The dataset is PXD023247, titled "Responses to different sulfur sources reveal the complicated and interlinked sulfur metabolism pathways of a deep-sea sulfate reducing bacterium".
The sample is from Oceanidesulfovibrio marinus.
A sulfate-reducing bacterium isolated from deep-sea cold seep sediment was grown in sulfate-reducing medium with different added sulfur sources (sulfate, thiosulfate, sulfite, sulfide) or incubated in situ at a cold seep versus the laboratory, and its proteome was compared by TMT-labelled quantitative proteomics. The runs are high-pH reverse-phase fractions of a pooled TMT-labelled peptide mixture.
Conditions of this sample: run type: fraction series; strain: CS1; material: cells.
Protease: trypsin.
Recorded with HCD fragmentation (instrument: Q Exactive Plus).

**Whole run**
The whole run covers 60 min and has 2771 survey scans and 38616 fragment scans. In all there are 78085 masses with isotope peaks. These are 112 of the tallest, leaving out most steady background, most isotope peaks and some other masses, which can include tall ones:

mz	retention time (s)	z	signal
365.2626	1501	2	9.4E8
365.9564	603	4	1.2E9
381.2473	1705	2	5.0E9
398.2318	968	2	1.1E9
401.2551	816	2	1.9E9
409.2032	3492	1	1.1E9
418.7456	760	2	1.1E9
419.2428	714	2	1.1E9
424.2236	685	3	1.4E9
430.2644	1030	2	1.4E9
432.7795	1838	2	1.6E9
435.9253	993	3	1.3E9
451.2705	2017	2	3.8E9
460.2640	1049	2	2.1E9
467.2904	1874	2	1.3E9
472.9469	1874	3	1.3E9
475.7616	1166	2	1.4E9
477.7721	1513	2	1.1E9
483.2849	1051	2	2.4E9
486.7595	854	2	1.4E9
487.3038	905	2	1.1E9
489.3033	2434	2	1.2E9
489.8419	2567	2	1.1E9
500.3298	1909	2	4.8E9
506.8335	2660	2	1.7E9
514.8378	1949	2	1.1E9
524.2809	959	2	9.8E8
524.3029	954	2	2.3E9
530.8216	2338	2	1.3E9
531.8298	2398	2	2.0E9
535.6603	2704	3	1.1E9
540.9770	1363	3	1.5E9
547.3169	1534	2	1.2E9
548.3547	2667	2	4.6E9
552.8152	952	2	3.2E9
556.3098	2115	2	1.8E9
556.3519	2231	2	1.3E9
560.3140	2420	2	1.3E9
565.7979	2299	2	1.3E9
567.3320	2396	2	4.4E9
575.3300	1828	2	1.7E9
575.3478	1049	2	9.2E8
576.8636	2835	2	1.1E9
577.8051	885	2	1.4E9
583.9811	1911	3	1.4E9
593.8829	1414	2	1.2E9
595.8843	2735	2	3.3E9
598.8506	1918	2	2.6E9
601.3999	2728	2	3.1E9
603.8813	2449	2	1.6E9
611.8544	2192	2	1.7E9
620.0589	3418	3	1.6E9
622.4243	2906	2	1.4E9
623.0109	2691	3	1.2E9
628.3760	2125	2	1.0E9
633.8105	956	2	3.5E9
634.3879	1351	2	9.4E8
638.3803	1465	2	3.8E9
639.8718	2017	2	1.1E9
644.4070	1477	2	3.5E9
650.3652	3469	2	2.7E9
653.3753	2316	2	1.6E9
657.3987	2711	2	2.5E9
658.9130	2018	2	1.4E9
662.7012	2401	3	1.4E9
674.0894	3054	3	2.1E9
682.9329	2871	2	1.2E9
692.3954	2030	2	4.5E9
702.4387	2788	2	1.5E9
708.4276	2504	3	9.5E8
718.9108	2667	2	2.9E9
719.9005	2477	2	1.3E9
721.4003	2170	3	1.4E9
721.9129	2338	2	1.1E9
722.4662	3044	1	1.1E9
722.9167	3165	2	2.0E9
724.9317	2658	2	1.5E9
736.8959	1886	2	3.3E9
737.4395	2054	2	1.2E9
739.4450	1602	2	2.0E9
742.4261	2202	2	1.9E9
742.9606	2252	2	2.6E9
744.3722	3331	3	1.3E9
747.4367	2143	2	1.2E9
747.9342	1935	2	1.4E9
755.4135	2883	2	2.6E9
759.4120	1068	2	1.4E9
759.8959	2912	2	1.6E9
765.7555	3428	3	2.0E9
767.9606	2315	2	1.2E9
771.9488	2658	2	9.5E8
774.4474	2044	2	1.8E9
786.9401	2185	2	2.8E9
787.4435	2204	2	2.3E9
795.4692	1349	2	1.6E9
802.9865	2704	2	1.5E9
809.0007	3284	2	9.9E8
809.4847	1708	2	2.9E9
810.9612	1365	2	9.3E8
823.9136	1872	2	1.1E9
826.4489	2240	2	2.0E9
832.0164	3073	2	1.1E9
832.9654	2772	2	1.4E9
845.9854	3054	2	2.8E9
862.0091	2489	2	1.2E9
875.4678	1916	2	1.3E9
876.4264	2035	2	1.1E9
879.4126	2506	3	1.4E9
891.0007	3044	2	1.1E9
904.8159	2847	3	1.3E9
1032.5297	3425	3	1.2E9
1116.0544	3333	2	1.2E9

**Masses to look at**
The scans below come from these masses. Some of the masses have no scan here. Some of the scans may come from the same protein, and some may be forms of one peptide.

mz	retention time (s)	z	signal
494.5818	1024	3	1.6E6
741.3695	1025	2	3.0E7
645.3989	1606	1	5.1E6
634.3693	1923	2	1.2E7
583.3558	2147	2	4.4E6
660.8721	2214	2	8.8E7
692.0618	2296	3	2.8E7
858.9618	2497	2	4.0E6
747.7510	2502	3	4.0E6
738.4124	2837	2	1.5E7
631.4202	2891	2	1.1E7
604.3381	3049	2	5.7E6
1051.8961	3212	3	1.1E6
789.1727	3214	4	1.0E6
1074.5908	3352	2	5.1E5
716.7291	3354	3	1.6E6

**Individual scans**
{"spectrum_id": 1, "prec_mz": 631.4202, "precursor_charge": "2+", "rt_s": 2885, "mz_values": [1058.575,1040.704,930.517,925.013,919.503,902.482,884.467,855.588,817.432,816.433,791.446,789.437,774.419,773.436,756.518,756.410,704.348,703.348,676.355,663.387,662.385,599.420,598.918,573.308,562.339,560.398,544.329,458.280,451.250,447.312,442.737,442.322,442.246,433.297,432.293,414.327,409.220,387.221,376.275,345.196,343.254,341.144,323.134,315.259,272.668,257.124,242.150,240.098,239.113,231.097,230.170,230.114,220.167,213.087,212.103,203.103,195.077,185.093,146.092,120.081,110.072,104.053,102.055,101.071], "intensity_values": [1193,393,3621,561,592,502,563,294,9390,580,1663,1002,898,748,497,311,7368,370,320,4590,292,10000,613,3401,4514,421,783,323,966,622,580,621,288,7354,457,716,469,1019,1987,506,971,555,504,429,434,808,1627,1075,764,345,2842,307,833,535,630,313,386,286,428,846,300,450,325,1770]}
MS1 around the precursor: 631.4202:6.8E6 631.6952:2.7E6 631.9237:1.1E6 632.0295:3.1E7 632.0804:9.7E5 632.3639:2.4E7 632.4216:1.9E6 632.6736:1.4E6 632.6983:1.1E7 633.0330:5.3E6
Rank 1: (tmt)-LVM(ox)LLAK(tmt)
P(correct): 0.90
Peak identities: {"599.420": "precursor-CH4SO++", "230.170": "tag ion", "376.275": "y1", "343.254": "b1", "414.327": "a2", "447.312": "y2", "442.322": "b2", "756.518": "y5-CH4SO", "104.053": "Imm-M", "315.259": "a1", "560.398": "y3", "855.588": "y6-CH4SO"}

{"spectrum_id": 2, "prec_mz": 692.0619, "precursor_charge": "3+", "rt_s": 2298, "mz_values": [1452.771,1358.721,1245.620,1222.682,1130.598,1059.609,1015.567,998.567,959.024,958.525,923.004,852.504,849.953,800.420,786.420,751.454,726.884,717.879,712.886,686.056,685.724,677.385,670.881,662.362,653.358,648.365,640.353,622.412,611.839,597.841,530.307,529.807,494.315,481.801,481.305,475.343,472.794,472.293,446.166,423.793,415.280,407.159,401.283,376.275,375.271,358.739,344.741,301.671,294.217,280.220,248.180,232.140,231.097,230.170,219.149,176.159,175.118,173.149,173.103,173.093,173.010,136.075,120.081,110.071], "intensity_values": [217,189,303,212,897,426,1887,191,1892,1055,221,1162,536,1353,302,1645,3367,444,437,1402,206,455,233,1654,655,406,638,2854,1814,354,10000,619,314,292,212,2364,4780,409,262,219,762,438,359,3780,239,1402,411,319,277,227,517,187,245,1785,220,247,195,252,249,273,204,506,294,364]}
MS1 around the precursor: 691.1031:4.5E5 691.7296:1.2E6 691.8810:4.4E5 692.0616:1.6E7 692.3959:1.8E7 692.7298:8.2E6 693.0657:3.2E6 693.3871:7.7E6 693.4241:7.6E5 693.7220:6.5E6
Rank 1: (tmt)-K(tmt)EIDDYTEFVK(tmt)
P(correct): 0.99
Peak identities: {"530.307": "b5++", "472.794": "b4++", "376.275": "y1", "726.884": "b8++", "622.412": "y3", "475.343": "y2", "1015.567": "y6", "611.839": "b6++", "230.170": "tag ion", "662.362": "b7++", "751.454": "y4", "358.739": "b2++", "686.056": "precursor-H2O+++", "800.420": "b9++", "852.504": "y5", "1130.598": "y7", "415.280": "b3++", "653.358": "b7-H2O++", "849.953": "b10++", "136.075": "Imm-Y", "717.879": "b8-H2O++", "1059.609": "b5", "1245.620": "y8", "120.081": "Imm-F", "294.217": "b1++", "231.097": "internal TE", "1452.771": "b8"}

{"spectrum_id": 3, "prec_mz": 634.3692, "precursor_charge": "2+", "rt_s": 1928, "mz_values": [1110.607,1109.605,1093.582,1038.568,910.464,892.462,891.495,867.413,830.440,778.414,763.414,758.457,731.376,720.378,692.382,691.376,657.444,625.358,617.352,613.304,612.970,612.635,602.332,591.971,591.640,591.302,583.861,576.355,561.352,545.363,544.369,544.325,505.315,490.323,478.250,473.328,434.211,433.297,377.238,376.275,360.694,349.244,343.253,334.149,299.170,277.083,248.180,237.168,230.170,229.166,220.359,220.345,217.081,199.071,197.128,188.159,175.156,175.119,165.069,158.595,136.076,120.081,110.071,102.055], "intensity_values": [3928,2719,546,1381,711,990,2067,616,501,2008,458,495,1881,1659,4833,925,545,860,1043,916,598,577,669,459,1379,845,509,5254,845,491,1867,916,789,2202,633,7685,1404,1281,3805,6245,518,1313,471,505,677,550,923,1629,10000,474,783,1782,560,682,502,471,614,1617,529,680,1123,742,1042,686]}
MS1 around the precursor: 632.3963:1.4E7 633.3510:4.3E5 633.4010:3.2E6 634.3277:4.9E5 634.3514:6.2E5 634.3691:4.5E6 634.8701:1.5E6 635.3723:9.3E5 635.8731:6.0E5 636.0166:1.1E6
Rank 1: (tmt)-FLSDAEK(tmt)
P(correct): 0.99
Peak identities: {"230.170": "tag ion", "376.275": "y1", "576.355": "y3", "692.382": "b4", "377.238": "b1", "490.323": "b2", "891.495": "y6", "778.414": "y5", "349.244": "a1", "892.462": "b6", "691.376": "y4", "625.358": "precursor-H2O++", "505.315": "y2", "120.081": "Imm-F", "102.055": "Imm-E", "763.414": "b5"}

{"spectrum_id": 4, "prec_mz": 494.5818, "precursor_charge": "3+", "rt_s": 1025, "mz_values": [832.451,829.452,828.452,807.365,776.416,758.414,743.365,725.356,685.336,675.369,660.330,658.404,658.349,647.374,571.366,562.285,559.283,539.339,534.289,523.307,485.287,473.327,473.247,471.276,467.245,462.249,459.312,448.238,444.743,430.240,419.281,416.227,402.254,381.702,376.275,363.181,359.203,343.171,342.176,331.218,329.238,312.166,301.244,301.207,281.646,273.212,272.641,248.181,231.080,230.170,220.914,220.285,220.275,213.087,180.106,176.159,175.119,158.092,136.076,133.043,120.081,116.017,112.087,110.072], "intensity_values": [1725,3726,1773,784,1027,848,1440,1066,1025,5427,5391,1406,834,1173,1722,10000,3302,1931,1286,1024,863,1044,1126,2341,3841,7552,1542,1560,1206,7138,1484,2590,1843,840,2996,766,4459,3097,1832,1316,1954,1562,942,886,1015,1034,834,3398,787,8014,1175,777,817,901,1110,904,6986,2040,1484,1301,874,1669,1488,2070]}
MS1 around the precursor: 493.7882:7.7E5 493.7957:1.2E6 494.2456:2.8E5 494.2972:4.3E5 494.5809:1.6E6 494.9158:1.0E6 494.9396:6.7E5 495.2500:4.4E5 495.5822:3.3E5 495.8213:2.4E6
Rank 1: (tmt)-ATC(cam)LM(ox)TEAPSR
P(correct): 0.99
Peak identities: {"562.285": "b3", "230.170": "tag ion", "430.240": "y4", "175.119": "y1", "675.369": "b4", "660.330": "y6", "359.203": "y3", "559.283": "y5", "158.092": "y1-NH3", "402.254": "b2", "342.176": "y3-NH3", "112.087": "Imm-R-NH3", "743.365": "y7-CH4SO", "133.043": "Imm-C(cam)", "534.289": "a3", "647.374": "a4", "473.247": "precursor-CH4SO+++", "180.106": "y3++", "273.212": "a1", "301.207": "b1", "807.365": "y7"}

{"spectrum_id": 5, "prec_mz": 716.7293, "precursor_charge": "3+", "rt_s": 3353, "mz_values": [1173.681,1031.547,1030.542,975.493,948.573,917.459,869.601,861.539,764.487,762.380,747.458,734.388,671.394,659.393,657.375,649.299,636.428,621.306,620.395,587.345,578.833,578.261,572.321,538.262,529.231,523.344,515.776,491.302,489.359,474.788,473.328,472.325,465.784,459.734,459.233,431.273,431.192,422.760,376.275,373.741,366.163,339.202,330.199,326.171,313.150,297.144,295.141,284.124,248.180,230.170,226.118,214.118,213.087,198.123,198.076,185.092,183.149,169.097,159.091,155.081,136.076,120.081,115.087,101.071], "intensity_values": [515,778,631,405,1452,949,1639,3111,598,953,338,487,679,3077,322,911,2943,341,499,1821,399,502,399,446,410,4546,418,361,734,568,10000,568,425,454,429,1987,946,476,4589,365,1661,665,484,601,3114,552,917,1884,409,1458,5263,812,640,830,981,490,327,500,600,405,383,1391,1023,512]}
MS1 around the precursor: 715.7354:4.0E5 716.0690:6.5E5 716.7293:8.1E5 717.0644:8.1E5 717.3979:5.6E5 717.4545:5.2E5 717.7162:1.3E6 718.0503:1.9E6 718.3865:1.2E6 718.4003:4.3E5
Rank 1: VNPGEFFALPQSPQLFK(tmt)
P(correct): 0.99
Peak identities: {"376.275": "y1", "523.344": "y2", "313.150": "internal PQS", "861.539": "y5", "636.428": "y3", "431.273": "y5++", "284.124": "internal PGE", "587.345": "y8++", "230.170": "tag ion", "948.573": "y6", "120.081": "Imm-F", "431.192": "internal PGEF", "295.141": "internal PQS-H2O", "649.299": "internal PGEFFA", "214.118": "b2", "339.202": "internal LPQ", "764.487": "y4", "474.788": "y6++", "1173.681": "y8", "101.071": "Imm-Q", "578.261": "internal PGEFF", "422.760": "y5-NH3++", "538.262": "internal PQSPQ", "465.784": "y6-H2O++", "975.493": "b9", "578.833": "y8-NH3++", "747.458": "y4-NH3"}

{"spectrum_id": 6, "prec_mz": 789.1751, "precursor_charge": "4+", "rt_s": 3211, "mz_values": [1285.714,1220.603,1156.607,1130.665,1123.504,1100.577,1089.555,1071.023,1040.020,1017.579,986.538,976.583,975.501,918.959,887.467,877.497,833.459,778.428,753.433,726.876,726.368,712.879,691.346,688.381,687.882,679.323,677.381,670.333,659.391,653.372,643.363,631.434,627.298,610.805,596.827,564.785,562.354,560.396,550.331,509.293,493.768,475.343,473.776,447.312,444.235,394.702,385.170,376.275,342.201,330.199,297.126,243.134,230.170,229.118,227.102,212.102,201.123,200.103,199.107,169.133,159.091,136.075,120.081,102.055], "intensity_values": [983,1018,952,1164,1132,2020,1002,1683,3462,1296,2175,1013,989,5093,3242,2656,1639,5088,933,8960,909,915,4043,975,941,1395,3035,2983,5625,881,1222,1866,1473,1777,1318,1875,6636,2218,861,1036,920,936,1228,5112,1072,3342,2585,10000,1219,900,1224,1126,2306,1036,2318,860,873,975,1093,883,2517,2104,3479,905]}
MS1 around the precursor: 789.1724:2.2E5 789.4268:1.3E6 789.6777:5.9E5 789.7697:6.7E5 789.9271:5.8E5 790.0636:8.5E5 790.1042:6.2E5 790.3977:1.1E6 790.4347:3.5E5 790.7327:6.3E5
Rank 1: (tmt)-ERPDGMVNPNLPTGEIEVVVTDWK(tmt)
P(correct): 0.99
Peak identities: {"376.275": "y1", "726.876": "b11++", "562.354": "y2", "918.959": "b15++", "778.428": "y4", "1040.020": "b17++", "677.381": "y3", "670.333": "b10++", "877.497": "y5", "385.170": "internal PTGE", "159.091": "Imm-W", "230.170": "tag ion", "564.785": "b8++", "627.298": "internal PTGEIE", "342.201": "internal IEV", "243.134": "internal EI", "199.107": "internal PT", "229.118": "internal EV", "1089.555": "b18++", "975.501": "b16++", "102.055": "Imm-E", "201.123": "internal VT", "212.102": "internal NP"}

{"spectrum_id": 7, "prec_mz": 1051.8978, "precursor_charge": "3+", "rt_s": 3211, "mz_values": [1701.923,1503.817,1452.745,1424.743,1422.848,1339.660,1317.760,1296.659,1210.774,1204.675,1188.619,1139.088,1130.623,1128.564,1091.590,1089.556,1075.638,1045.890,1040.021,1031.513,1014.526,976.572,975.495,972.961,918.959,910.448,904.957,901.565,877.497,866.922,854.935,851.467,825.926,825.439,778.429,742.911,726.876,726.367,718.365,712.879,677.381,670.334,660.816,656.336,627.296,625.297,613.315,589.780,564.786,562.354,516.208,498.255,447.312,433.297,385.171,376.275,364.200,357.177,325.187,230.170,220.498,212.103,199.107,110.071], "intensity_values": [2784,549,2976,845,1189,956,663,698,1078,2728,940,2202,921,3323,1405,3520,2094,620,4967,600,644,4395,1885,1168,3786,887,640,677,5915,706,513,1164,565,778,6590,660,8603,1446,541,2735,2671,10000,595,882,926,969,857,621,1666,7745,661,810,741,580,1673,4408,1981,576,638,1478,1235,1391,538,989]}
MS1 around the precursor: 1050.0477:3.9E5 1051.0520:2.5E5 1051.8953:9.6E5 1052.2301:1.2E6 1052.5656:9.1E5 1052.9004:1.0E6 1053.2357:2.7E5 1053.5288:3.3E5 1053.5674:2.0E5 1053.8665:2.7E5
The same neutral mass as scan 6, at another charge and at about the same time. Recurring here: scan 6's b16++, b17++, b18++, y1, y2, y3, y4 and y5.
Rank 1: (tmt)-ERPDGMVNPNLPTGEIEVVVTDWK(tmt)
P(correct): 0.98
Peak identities: {"670.334": "b10++", "726.876": "b11++", "562.354": "y2", "778.429": "y4", "877.497": "y5", "1040.021": "b17++", "376.275": "y1", "976.572": "y6", "918.959": "b15++", "1089.556": "b18++", "1128.564": "b8", "1452.745": "b11", "1701.923": "y13", "1204.675": "y8", "677.381": "y3", "1139.088": "b19++", "1075.638": "y7", "364.200": "b4++", "975.495": "b16++", "385.171": "internal PTGE", "564.786": "b8++", "230.170": "tag ion", "212.103": "internal NP", "851.467": "y13++", "1339.660": "b10", "1188.619": "b20++", "627.296": "internal PTGEIE", "910.448": "b15-NH3++", "613.315": "b9++", "1424.743": "a11", "498.255": "internal PTGEI", "1296.659": "b22++", "1317.760": "y9", "1014.526": "b7", "325.187": "internal PNL", "1045.890": "precursor-H2O+++", "1031.513": "b17-NH3++", "825.926": "b13++", "1503.817": "y11", "718.365": "b11-NH3++", "199.107": "internal PT"}

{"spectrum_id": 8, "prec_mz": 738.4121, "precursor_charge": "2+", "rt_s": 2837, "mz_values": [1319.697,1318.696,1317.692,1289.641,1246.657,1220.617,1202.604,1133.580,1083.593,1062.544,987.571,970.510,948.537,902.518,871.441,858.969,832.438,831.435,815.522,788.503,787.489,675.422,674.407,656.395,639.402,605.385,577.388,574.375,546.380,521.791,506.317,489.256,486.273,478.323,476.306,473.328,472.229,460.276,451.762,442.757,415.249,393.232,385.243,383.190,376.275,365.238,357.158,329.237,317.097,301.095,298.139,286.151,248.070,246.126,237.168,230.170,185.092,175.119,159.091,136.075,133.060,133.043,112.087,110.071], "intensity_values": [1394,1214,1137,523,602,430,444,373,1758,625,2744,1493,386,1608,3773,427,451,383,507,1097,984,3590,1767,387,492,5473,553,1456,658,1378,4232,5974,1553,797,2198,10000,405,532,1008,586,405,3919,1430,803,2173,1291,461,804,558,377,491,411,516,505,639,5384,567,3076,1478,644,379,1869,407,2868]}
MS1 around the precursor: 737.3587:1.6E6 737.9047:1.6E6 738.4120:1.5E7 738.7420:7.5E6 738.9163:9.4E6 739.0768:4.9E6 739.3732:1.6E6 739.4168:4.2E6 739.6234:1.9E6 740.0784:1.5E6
Rank 1: (tmt)-YIVPLGDWQR
P(correct): 0.99
Peak identities: {"489.256": "y3", "605.385": "b3", "230.170": "tag ion", "506.317": "b2", "393.232": "b1", "871.441": "y7", "175.119": "y1", "987.571": "b7", "1083.593": "y9", "970.510": "y8", "159.091": "Imm-W", "365.238": "a1", "383.190": "internal PLGD", "478.323": "a2", "136.075": "Imm-Y", "577.388": "a3", "815.522": "b5", "286.151": "y2-NH3", "112.087": "Imm-R-NH3", "472.229": "y3-NH3"}

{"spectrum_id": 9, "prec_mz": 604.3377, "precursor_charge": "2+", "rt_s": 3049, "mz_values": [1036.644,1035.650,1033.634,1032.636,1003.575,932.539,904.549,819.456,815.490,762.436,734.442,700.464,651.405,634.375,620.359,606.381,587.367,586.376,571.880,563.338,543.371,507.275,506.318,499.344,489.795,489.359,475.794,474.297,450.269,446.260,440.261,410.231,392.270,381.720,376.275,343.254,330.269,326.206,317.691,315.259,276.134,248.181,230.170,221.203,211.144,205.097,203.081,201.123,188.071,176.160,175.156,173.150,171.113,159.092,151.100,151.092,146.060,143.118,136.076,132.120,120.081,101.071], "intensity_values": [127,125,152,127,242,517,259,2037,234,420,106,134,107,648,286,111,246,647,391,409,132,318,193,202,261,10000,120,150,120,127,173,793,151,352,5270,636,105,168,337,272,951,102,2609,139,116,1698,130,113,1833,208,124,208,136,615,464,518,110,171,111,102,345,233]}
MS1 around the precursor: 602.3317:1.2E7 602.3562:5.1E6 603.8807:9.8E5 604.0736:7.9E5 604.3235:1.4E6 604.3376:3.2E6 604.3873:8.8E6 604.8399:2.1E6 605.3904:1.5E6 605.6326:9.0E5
Rank 1: (tmt)-IYGAQGLAW
P(correct): 0.99
Peak identities: {"230.170": "tag ion", "819.456": "b6", "205.097": "y1", "276.134": "y2", "634.375": "b4", "343.254": "b1", "159.092": "Imm-W", "932.539": "b7", "762.436": "b5", "563.338": "b3", "315.259": "a1", "904.549": "a7", "1003.575": "b8", "101.071": "Imm-Q", "506.318": "b2", "136.076": "Imm-Y", "606.381": "a4", "734.442": "a5"}

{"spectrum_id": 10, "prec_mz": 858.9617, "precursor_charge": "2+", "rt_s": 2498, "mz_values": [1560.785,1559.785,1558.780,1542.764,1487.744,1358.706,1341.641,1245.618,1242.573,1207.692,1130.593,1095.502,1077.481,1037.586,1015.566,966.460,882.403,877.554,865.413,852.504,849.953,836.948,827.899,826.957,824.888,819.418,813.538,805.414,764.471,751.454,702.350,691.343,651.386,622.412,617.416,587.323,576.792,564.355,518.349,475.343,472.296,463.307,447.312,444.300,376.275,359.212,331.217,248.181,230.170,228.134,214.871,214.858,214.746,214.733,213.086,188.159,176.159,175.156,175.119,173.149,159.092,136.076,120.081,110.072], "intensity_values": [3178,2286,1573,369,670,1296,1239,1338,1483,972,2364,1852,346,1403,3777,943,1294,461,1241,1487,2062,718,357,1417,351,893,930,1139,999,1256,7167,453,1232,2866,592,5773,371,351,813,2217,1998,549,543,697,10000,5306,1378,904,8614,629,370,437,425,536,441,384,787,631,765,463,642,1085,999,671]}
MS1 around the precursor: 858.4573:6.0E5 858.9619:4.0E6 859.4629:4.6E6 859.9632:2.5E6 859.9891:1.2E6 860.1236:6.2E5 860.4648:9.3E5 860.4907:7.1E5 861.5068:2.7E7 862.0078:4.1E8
Compared with scan 2, the neutral mass is about 357.26 Da lighter. Recurring here: that scan's y1, y2, y3, y4, y5, y6, y7 and y8. Shifted by that mass: that scan's b5 to 702.350 (b4 here), b8 to 1095.502 (b7 here).
Rank 1: (tmt)-EIDDYTEFVK(tmt)
P(correct): 0.99
Peak identities: {"376.275": "y1", "230.170": "tag ion", "702.350": "b4", "587.323": "b3", "359.212": "b1", "1015.566": "y6", "622.412": "y3", "1130.593": "y7", "475.343": "y2", "849.953": "precursor-H2O++", "472.296": "b2", "1095.502": "b7", "852.504": "y5", "1242.573": "b8", "331.217": "a1", "1245.618": "y8", "1358.706": "y9", "751.454": "y4", "865.413": "b5", "1341.641": "b9", "136.076": "Imm-Y", "120.081": "Imm-F", "966.460": "b6", "444.300": "a2"}

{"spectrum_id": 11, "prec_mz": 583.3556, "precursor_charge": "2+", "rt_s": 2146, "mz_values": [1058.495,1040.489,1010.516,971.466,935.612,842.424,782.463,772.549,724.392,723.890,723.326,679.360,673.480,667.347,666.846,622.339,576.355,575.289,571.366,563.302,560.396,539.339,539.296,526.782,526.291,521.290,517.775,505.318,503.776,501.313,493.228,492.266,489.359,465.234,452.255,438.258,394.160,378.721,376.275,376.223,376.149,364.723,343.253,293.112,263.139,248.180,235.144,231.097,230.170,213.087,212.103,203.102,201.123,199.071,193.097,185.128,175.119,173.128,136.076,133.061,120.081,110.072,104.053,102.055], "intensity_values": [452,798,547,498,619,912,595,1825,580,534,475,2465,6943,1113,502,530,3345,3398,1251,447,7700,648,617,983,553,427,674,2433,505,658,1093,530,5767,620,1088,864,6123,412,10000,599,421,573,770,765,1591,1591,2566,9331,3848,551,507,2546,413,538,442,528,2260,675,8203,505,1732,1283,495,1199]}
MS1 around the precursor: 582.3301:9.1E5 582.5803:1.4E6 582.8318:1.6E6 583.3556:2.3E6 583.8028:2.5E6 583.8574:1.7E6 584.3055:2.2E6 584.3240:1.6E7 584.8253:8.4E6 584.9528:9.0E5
Rank 1: TEYVLAIK(tmt)
P(correct): 0.99
Peak identities: {"376.275": "y1", "231.097": "b2", "136.076": "Imm-Y", "560.396": "y3", "673.480": "y4", "394.160": "b3", "489.359": "y2", "230.170": "tag ion", "235.144": "internal YV-CO", "203.102": "a2", "772.549": "y5", "263.139": "internal YV", "102.055": "Imm-E", "493.228": "b4", "293.112": "internal EY", "465.234": "a4", "935.612": "y6", "376.223": "internal YVL", "213.087": "b2-H2O", "185.128": "internal LA", "376.149": "b3-H2O"}

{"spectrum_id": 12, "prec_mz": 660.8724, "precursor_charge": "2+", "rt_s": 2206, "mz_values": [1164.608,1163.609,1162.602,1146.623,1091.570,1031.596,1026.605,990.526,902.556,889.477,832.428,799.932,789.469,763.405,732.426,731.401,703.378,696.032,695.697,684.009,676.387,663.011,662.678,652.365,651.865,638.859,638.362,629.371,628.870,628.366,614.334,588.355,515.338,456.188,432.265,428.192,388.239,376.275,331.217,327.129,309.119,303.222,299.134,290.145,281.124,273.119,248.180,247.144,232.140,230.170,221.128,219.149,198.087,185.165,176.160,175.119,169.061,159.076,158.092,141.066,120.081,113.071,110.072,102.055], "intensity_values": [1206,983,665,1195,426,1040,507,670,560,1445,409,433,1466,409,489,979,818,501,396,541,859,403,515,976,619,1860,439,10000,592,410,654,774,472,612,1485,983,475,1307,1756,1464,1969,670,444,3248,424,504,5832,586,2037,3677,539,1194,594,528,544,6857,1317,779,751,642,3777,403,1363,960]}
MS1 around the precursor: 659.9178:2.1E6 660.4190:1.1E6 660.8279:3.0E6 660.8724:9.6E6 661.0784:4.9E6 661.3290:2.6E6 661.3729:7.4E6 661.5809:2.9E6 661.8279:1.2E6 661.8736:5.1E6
Rank 1: (tmt)-TTPFLIEDR
P(correct): 0.99
Peak identities: {"175.119": "y1", "120.081": "Imm-F", "230.170": "tag ion", "290.145": "y2", "331.217": "b1", "432.265": "b2", "789.469": "b5", "889.477": "y7", "1146.623": "b8", "1031.596": "b7", "652.365": "precursor-H2O++ M+1", "102.055": "Imm-E", "676.387": "b4", "158.092": "y1-NH3", "303.222": "a1", "990.526": "y8", "651.865": "precursor-H2O++", "902.556": "b6", "273.119": "y2-NH3"}

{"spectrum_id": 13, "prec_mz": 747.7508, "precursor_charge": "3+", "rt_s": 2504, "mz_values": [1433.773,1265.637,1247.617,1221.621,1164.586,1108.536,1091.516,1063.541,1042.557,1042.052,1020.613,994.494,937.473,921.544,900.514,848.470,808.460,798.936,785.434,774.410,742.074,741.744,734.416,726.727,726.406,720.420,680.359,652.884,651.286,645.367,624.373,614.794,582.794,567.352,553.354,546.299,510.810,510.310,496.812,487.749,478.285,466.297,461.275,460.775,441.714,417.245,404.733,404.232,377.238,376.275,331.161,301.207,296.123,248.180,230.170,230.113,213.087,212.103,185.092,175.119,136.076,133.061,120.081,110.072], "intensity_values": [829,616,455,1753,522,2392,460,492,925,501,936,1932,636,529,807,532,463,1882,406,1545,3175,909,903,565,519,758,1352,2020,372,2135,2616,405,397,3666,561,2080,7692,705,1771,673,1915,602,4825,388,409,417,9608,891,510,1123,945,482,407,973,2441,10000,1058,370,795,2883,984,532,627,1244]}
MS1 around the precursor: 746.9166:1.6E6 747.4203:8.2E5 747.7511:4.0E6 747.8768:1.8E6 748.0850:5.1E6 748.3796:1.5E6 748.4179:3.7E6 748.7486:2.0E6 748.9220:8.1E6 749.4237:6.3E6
Rank 1: (tmt)-ARAYDLVINGYEVGGGSIR isolated at M+2
P(correct): 0.90
Peak identities: {"175.119": "y1", "230.170": "tag ion", "1108.536": "y11", "645.367": "y7", "546.299": "y6", "994.494": "y10", "1221.621": "y12", "774.410": "y8", "136.076": "Imm-Y", "1433.773": "y14", "937.473": "y9", "301.207": "b1", "1091.516": "y11-NH3"}

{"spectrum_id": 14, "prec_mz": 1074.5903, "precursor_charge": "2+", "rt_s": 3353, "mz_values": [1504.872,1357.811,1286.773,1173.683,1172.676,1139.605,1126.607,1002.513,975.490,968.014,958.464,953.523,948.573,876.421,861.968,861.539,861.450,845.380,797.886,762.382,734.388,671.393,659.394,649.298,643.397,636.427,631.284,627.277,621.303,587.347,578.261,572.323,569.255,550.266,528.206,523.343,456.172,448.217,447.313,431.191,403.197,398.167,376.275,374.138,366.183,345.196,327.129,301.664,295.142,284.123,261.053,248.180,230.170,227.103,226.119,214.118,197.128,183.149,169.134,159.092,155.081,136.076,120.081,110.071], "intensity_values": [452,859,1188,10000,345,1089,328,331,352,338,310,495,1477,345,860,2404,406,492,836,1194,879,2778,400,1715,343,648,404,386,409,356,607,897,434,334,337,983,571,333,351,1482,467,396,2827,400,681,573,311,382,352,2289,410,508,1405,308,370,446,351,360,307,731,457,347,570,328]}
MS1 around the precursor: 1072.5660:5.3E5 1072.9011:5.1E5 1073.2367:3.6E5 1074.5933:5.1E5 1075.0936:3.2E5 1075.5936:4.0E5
The same neutral mass as scan 5, at another charge and at about the same time. The peaks in common include that scan's b9, y1, y2, y3, y5, y6, y8 and y8++.
Rank 1: VNPGEFFALPQSPQLFK(tmt)
P(correct): 0.99
Peak identities: {"1173.683": "y8", "376.275": "y1", "861.539": "y5", "284.123": "internal PGE", "649.298": "internal PGEFFA", "431.191": "internal PGEF", "948.573": "y6", "230.170": "tag ion", "1286.773": "y9", "523.343": "y2", "1357.811": "y10", "366.183": "internal FFA", "636.427": "y3", "578.261": "internal PGEFF", "120.081": "Imm-F", "845.380": "b8-NH3", "155.081": "internal PG", "1504.872": "y11", "214.118": "b2", "398.167": "internal NPGE", "627.277": "b6-NH3", "226.119": "internal PQ", "587.347": "y8++", "295.142": "internal FF", "975.490": "b9", "958.464": "b9-NH3"}

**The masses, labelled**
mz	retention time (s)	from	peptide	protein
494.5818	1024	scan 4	(tmt)-ATC(cam)LM(ox)TEAPSR	aspS
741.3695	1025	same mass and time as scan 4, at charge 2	(tmt)-ATC(cam)LM(ox)TEAPSR	aspS
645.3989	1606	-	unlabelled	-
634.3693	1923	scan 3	(tmt)-FLSDAEK(tmt)	aspS
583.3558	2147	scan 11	TEYVLAIK(tmt)	aspS
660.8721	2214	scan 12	(tmt)-TTPFLIEDR	aspS
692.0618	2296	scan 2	(tmt)-K(tmt)EIDDYTEFVK(tmt)	aspS
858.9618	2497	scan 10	(tmt)-EIDDYTEFVK(tmt)	aspS
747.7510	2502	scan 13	(tmt)-ARAYDLVINGYEVGGGSIR isolated at M+2	aspS
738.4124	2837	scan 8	(tmt)-YIVPLGDWQR	aspS
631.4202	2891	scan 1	(tmt)-LVM(ox)LLAK(tmt)	aspS
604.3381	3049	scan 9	(tmt)-IYGAQGLAW	aspS
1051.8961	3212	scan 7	(tmt)-ERPDGMVNPNLPTGEIEVVVTDWK(tmt)	aspS
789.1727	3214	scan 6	(tmt)-ERPDGMVNPNLPTGEIEVVVTDWK(tmt)	aspS
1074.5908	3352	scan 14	VNPGEFFALPQSPQLFK(tmt)	aspS
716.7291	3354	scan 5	VNPGEFFALPQSPQLFK(tmt)	aspS

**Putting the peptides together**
- Scans 1, 2, 3, 4, 5, 6, 7, 8, 9, 10, 11, 12, 13 and 14: 12 peptides of Aspartate--tRNA(Asp/Asn) ligase (aspS, A0A6P1ZJT6). These scans cover residues 20-29, 93-100, 105-128, 135-143, 212-228, 358-377, 392-398, 493-511, 560-566 and 582-592 of its 613 residues.